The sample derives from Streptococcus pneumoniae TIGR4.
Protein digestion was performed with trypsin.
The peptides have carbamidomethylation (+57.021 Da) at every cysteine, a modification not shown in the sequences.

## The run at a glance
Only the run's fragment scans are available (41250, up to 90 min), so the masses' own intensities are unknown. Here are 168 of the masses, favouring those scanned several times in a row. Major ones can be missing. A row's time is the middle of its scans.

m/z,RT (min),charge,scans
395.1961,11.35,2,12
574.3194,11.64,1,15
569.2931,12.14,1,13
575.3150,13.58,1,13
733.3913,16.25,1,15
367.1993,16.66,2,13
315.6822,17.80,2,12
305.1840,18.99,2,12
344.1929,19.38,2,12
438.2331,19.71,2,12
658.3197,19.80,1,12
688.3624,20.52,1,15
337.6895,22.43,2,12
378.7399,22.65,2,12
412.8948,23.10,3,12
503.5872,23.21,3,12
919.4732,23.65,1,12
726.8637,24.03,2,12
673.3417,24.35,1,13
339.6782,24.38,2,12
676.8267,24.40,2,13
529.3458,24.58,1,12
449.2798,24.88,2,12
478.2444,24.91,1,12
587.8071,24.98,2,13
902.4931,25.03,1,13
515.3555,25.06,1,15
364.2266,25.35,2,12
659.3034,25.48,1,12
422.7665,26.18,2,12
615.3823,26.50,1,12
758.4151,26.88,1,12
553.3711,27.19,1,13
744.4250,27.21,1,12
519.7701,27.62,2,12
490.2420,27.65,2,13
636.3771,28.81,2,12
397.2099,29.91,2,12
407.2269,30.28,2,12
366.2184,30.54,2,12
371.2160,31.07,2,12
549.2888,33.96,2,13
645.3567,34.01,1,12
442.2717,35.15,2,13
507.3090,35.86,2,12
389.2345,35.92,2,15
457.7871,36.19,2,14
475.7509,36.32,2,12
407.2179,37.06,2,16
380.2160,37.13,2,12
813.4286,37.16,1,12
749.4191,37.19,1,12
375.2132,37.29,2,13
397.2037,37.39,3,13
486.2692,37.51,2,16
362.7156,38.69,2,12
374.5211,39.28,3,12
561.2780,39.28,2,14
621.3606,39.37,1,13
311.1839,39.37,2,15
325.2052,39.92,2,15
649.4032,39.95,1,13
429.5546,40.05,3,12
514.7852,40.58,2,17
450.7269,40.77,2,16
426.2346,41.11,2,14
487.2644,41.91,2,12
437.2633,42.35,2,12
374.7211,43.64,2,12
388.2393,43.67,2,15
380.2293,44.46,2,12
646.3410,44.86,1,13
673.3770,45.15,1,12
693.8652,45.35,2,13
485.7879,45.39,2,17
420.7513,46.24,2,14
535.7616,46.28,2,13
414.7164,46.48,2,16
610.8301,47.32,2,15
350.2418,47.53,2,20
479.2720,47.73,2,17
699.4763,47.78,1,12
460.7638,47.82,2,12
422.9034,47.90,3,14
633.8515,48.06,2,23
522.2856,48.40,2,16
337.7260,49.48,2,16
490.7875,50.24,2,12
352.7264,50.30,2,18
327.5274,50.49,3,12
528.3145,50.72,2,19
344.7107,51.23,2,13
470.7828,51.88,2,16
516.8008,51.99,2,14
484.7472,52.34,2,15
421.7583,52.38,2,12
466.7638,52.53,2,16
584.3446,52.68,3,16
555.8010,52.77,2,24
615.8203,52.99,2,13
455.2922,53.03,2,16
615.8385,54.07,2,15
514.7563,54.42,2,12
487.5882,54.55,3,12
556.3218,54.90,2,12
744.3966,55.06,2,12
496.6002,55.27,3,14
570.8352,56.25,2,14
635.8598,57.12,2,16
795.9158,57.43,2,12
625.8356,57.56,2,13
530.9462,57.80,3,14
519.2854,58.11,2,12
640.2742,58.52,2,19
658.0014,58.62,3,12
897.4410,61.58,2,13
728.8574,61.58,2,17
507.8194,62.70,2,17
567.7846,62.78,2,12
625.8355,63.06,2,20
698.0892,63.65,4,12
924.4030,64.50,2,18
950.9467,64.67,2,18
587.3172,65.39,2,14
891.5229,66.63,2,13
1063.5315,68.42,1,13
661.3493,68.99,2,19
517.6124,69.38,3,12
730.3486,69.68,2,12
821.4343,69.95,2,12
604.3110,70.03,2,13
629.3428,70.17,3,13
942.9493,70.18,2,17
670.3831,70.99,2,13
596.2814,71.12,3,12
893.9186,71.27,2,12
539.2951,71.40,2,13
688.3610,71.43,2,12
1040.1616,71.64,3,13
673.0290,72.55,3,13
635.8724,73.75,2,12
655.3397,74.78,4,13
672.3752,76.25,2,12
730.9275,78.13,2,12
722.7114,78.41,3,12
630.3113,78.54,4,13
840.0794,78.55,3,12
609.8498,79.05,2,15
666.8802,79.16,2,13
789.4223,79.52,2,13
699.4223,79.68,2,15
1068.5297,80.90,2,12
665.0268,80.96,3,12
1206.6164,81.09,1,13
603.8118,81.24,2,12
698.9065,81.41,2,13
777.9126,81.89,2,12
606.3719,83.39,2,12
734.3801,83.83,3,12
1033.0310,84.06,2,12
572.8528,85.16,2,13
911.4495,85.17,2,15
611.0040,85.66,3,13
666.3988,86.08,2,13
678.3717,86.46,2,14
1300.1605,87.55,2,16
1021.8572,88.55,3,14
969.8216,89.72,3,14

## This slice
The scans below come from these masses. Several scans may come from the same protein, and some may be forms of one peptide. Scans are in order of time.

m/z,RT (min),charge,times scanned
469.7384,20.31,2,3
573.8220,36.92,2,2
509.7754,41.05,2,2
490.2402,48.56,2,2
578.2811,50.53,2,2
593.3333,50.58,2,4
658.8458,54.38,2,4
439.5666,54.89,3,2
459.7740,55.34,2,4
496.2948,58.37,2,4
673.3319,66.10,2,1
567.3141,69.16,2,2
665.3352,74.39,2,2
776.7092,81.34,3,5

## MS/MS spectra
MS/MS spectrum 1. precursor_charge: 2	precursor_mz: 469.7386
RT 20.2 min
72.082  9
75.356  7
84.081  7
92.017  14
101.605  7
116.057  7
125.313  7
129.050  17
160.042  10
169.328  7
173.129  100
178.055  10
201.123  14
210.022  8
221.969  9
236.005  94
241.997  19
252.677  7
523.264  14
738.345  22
Fragment assignments: 523.264 y4, 738.345 y6, 201.123 b2, 173.129 a2, 72.082 V immonium
Top hit: TVSQSFNR (fairly confident)

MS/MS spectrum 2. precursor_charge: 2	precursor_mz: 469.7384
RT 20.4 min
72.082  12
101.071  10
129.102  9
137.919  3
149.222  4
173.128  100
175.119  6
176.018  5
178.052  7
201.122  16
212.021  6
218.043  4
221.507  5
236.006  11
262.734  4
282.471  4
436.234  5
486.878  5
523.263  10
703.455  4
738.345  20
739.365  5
Same precursor as scan 1 and at about the same time. Recurring here: scan 1's b2, y4 and y6.
Fragment assignments: 175.119 y1, 436.234 y3, 523.263 y4, 738.345 y6, 201.122 b2, 173.128 a2, 72.082 V immonium, 101.071 Q immonium
Top hit: TVSQSFNR (confident)

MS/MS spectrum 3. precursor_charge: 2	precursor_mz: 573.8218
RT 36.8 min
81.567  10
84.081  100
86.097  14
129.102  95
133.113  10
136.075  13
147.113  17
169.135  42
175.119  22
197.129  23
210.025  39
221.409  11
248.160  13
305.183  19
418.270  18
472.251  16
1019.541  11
Fragment assignments: 147.113 y1, 248.160 y2, 305.183 y3, 418.270 y4, 129.102 y1-H2O, 84.081 K-NH3 immonium, 86.097 L/I immonium
Top hit: KEGTEIALGTK (fairly confident)

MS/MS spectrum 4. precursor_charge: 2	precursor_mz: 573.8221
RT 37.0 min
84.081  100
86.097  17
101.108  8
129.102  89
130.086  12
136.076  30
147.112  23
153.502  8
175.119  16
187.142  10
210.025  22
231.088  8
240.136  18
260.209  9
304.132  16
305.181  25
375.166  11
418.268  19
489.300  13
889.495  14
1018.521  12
The same precursor as scan 3 and at about the same time. Shared peaks include that scan's y1, y3 and y4.
Fragment assignments: 147.112 y1, 305.181 y3, 418.268 y4, 489.300 y5, 889.495 y9, 129.102 y1-H2O, 130.086 y1-NH3, 240.136 b2-H2O, 101.108 a1, 84.081 K-NH3 immonium, 86.097 L/I immonium
Top hit: KEGTEIALGTK (confident)

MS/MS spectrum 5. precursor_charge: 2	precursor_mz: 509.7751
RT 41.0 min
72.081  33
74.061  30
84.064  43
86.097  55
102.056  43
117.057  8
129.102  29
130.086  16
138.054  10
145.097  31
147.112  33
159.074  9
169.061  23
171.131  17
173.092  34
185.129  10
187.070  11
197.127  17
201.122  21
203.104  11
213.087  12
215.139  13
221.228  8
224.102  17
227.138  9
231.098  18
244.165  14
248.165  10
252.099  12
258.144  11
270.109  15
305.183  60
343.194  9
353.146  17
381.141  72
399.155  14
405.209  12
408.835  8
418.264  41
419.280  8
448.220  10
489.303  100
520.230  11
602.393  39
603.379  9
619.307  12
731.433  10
Relative to scan 3, this peptide measures about 128.09 Da lighter. Shared peaks include that scan's y1, y2, y3 and y4.
Fragment assignments: 147.112 y1, 248.165 y2, 305.183 y3, 418.264 y4, 489.303 y5, 602.393 y6, 731.433 y7, 187.070 b2, 129.102 y1-H2O, 130.086 y1-NH3, 169.061 b2-H2O, 270.109 b3-H2O, 399.155 b4-H2O, 102.056 a1, 159.074 a2, 185.129 int. IA, 203.104 int. TE-CO, 213.087 int. TE-H2O, 231.098 int. TE, 74.061 T immonium, 86.097 L/I immonium
Top hit: EGTEIALGTK (confident)

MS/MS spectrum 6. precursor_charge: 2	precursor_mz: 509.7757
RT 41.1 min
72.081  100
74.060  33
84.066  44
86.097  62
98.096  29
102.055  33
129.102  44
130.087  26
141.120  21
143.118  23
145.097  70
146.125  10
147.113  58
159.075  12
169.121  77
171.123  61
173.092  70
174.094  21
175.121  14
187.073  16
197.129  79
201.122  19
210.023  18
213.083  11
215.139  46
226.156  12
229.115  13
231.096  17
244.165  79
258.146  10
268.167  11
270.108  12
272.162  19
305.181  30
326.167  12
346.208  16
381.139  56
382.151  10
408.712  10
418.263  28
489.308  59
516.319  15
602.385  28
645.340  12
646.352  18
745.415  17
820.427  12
Same precursor as scan 5 and at about the same time. The peaks in common include that scan's b2, y1, y3, y4, y5 and y6.
Fragment assignments: 147.113 y1, 305.181 y3, 418.263 y4, 489.308 y5, 602.385 y6, 187.073 b2, 129.102 y1-H2O, 130.087 y1-NH3, 270.108 b3-H2O, 102.055 a1, 159.075 a2, 272.162 int. LGT, 74.060 T immonium, 86.097 L/I immonium
Top hit: EGTEIALGTK (confident)

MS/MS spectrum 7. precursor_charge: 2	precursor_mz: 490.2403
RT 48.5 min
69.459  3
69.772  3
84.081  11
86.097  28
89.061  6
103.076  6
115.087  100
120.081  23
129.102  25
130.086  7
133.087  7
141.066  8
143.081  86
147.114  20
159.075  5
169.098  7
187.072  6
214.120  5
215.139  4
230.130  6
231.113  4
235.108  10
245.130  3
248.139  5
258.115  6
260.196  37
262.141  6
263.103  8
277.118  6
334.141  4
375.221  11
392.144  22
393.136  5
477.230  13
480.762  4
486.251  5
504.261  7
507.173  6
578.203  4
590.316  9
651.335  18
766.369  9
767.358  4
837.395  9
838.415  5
Fragment assignments: 147.114 y1, 260.196 y2, 375.221 y3, 504.261 y4, 651.335 y5, 766.369 y6, 837.395 y7, 143.081 b2, 214.120 b3, 129.102 y1-H2O, 130.086 y1-NH3, 486.251 y4-H2O, 115.087 a2, 159.075 int. AD-CO, 187.072 int. AD, 235.108 int. DF-CO, 263.103 int. DF, 277.118 int. FE, 334.141 int. ADF, 392.144 int. DFE, 507.173 int. DFED, 84.081 K-NH3 immonium, 86.097 L/I immonium, 120.081 F immonium
Top hit: AAADFEDLK (confident)

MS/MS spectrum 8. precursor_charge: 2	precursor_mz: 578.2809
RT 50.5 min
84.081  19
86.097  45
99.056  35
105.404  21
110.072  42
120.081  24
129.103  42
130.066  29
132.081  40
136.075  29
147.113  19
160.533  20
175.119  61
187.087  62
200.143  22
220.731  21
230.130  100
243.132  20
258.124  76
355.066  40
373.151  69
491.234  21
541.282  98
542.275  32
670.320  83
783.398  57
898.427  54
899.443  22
Fragment assignments: 175.119 y1, 541.282 y5, 670.320 y6, 783.398 y7, 898.427 y8, 258.124 b2, 373.151 b3, 491.234 b9 2+, 230.130 a2, 243.132 int. LE, 86.097 L/I immonium, 110.072 H immonium
Top hit: AWDLEGATHR (confident)

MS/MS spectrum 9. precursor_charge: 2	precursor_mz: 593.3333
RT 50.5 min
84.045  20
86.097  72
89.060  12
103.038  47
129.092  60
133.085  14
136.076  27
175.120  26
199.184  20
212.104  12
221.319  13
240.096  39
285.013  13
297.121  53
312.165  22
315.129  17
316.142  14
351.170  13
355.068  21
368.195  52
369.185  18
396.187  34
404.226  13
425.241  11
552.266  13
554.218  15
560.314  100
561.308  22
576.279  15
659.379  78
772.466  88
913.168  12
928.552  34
Fragment assignments: 175.120 y1, 404.226 y4, 560.314 y6, 659.379 y7, 772.466 y8, 928.552 y10, 315.129 b3, 240.096 b2-H2O, 297.121 b3-H2O, 396.187 b4-H2O, 84.045 E-H2O immonium, 86.097 L/I immonium
Top hit: EQGVLVGVATGR (confident)

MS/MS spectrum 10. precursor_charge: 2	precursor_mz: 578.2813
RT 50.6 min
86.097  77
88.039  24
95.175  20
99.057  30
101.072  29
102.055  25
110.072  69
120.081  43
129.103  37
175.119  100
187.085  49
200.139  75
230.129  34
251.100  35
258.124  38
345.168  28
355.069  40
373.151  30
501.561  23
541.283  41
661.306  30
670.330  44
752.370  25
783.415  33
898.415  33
The same precursor as scan 8 and at about the same time. Shared peaks include scan 8's b2, b3, y1, y5, y6 and y7.
Fragment assignments: 175.119 y1, 541.283 y5, 670.330 y6, 783.415 y7, 258.124 b2, 373.151 b3, 230.129 a2, 86.097 L/I immonium, 88.039 D immonium, 102.055 E immonium, 110.072 H immonium
Top hit: AWDLEGATHR (confident)

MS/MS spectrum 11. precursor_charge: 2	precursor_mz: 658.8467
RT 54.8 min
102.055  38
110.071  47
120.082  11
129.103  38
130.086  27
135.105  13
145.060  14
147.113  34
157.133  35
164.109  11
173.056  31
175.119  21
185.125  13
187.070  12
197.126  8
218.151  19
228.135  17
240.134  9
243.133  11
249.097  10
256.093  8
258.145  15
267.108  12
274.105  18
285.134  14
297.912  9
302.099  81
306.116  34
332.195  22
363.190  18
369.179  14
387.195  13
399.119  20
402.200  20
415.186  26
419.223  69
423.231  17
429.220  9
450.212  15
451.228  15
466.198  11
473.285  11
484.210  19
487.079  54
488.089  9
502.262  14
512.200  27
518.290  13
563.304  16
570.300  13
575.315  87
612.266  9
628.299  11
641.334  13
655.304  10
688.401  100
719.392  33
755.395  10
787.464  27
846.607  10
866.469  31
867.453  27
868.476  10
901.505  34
Fragment assignments: 147.113 y1, 363.190 y3, 450.212 y4, 563.304 y5, 719.392 y7, 866.469 y8, 502.262 y9 2+, 451.228 b4, 129.103 y1-H2O, 130.086 y1-NH3, 258.145 y2-H2O, 157.133 a2, 102.055 E immonium, 110.071 H immonium, 120.082 F immonium
Top hit: ALEHFGVLSSEK (confident)

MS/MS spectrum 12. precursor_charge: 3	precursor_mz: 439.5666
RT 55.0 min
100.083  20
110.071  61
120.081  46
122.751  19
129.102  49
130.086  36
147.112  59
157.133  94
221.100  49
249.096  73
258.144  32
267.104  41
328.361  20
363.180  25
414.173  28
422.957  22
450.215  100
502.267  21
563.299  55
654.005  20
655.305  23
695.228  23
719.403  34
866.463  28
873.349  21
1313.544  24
Same neutral mass as scan 11, in a different charge state and at about the same time. Recurring here: that scan's y1, y4, y5, y7, y8 and y9 2+.
Fragment assignments: 147.112 y1, 450.215 y4, 563.299 y5, 719.403 y7, 866.463 y8, 502.267 y9 2+, 129.102 y1-H2O, 130.086 y1-NH3, 258.144 y2-H2O, 157.133 a2, 110.071 H immonium, 120.081 F immonium
Top hit: ALEHFGVLSSEK (confident)

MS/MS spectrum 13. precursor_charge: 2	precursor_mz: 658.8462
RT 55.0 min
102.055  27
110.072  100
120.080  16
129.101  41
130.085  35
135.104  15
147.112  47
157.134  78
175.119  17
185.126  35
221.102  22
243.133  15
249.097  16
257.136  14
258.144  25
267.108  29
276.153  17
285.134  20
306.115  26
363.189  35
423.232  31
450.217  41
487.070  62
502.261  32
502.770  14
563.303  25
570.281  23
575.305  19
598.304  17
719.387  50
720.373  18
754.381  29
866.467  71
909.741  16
Same neutral mass as scan 12, in a different charge state and at about the same time. Recurring here: that scan's y1, y4, y5, y7, y8 and y9 2+.
Fragment assignments: 147.112 y1, 276.153 y2, 363.189 y3, 450.217 y4, 563.303 y5, 719.387 y7, 866.467 y8, 502.261 y9 2+, 185.126 b2, 598.304 b5, 754.381 b7, 129.101 y1-H2O, 130.085 y1-NH3, 258.144 y2-H2O, 157.134 a2, 243.133 int. LE, 249.097 int. EH-H2O, 257.136 int. HF-CO, 267.108 int. EH, 285.134 int. HF, 102.055 E immonium, 110.072 H immonium, 120.080 F immonium
Top hit: ALEHFGVLSSEK (confident)

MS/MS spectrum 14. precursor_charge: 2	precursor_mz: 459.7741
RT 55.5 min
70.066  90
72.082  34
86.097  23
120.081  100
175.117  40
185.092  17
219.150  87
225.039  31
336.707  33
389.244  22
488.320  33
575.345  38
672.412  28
Fragment assignments: 175.117 y1, 389.244 y3, 488.320 y4, 575.345 y5, 672.412 y6, 336.707 y6 2+, 219.150 a2, 185.092 int. PS, 70.066 P immonium, 72.082 V immonium, 86.097 L/I immonium, 120.081 F immonium
Top hit: FVPSVLTR (confident)

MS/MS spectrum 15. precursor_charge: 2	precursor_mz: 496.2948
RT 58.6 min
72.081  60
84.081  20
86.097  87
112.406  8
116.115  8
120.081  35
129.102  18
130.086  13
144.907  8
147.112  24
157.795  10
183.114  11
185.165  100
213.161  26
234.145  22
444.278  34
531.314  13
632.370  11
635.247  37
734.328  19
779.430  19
Fragment assignments: 147.112 y1, 234.145 y2, 444.278 y4, 531.314 y5, 632.370 y6, 779.430 y7, 213.161 b2, 129.102 y1-H2O, 130.086 y1-NH3, 185.165 a2, 72.081 V immonium, 84.081 K-NH3 immonium, 86.097 L/I immonium, 120.081 F immonium
Top hit: VLFTSPISK (confident)

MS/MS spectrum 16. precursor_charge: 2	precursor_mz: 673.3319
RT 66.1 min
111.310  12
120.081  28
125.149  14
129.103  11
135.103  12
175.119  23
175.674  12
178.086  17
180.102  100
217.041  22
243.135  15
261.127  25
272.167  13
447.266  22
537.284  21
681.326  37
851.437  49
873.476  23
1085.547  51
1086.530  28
Fragment assignments: 175.119 y1, 537.284 y4, 681.326 y6, 851.437 y8, 1085.547 y10, 261.127 b2, 120.081 F immonium
Top hit: IM[Oxidation]SFGLGSFSQR (fairly confident)

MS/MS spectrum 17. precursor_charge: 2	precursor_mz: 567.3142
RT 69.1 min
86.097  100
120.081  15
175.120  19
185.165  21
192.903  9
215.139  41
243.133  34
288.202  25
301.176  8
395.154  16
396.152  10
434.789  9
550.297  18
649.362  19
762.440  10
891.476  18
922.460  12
Fragment assignments: 175.120 y1, 550.297 y4, 649.362 y5, 762.440 y6, 891.476 y7, 243.133 b2, 215.139 a2, 86.097 L/I immonium, 120.081 F immonium
Top hit: IEELVEFVR (confident)

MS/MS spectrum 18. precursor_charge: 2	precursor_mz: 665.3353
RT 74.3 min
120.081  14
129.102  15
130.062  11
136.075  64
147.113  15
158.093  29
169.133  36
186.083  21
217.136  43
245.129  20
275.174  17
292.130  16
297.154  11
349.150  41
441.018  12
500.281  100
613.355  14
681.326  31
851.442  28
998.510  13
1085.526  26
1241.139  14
Relative to scan 16, the neutral mass is about 15.99 Da lighter. Recurring here: scan 16's y6, y8 and y10. Moved by the same mass: scan 16's b2 to 245.129.
Fragment assignments: 681.326 y6, 851.442 y8, 998.510 y9, 1085.526 y10, 245.129 b2, 158.093 y1-NH3, 217.136 a2, 120.081 F immonium
Top hit: IMSFGLGSFSQR (fairly confident)

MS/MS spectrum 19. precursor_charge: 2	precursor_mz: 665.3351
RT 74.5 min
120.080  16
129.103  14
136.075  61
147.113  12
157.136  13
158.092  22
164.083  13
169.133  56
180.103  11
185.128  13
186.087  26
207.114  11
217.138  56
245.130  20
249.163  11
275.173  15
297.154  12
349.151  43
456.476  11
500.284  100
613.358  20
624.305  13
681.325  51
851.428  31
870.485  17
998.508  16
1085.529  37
Same precursor as scan 18 and at about the same time. Shared peaks include that scan's b2, y6, y8 and y10.
Fragment assignments: 624.305 y5, 681.325 y6, 851.428 y8, 1085.529 y10, 245.130 b2, 158.092 y1-NH3, 217.138 a2, 120.080 F immonium
Top hit: IMSFGLGSFSQR (fairly confident)

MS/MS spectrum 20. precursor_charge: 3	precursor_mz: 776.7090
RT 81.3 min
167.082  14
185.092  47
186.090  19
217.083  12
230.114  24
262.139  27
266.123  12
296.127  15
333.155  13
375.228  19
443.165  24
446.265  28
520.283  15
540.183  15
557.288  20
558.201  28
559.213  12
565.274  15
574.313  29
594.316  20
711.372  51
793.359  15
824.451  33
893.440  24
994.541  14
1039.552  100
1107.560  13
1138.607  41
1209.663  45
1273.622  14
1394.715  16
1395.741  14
Fragment assignments: 262.139 y2, 375.228 y3, 446.265 y4, 574.313 y5, 711.372 y6, 824.451 y7, 1039.552 y9, 520.283 y9 2+, 1138.607 y10, 1209.663 y11, 1394.715 y13, 893.440 y16 2+, 230.114 b3, 557.288 y5-NH3, 167.082 int. SP-H2O, 185.092 int. SP, 217.083 int. SE, 266.123 int. HQ, 333.155 int. FGQ, 558.201 int. PSEED
Top hit: AASPSEEDFGQAVSQLHQALDK (confident)

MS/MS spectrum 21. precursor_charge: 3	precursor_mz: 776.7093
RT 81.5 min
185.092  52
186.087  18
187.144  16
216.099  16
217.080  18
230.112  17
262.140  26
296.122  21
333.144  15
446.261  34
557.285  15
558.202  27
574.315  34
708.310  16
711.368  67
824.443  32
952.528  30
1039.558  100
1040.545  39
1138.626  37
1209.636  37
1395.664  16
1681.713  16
The same precursor as scan 20 and at about the same time. The peaks in common include that scan's b3, y2, y4, y5, y6, y9, y10 and y11.
Fragment assignments: 262.140 y2, 446.261 y4, 574.315 y5, 711.368 y6, 952.528 y8, 1039.558 y9, 1138.626 y10, 1209.636 y11, 230.112 b3, 557.285 y5-NH3, 185.092 int. SP, 186.087 int. GQ, 216.099 int. SQ, 217.080 int. SE, 558.202 int. PSEED
Top hit: AASPSEEDFGQAVSQLHQALDK (fairly confident)

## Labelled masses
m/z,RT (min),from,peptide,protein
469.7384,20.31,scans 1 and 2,TVSQSFNR,Cof family protein (A0A0H2URU0)
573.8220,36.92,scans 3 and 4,KEGTEIALGTK,Cof family protein (A0A0H2URU0)
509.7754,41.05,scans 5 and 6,EGTEIALGTK,Cof family protein (A0A0H2URU0)
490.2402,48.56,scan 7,AAADFEDLK,Cof family protein (A0A0H2URU0)
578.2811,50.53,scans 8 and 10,AWDLEGATHR,Cof family protein (A0A0H2URU0)
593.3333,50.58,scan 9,EQGVLVGVATGR,Cof family protein (A0A0H2URU0)
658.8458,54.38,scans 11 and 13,ALEHFGVLSSEK,Cof family protein (A0A0H2URU0)
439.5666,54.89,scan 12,ALEHFGVLSSEK,Cof family protein (A0A0H2URU0)
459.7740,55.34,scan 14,FVPSVLTR,Cof family protein (A0A0H2URU0)
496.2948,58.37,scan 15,VLFTSPISK,Cof family protein (A0A0H2URU0)
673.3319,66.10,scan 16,IM[Oxidation]SFGLGSFSQR,Cof family protein (A0A0H2URU0)
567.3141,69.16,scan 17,IEELVEFVR,Cof family protein (A0A0H2URU0)
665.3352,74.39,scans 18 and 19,IMSFGLGSFSQR,Cof family protein (A0A0H2URU0)
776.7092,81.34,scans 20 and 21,AASPSEEDFGQAVSQLHQALDK,Cof family protein (A0A0H2URU0)

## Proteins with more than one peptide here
- Scans 1, 2, 3, 4, 5, 6, 7, 8, 9, 10, 11, 12, 13, 14, 15, 16, 17, 18, 19, 20 and 21: 12 peptides of Cof family protein (SP_1997, A0A0H2URU0). These scans cover residues 34-45, 76-84, 96-106, 114-125, 129-144, 180-188, 272-283, 312-321 and 326-356 of its 462 residues.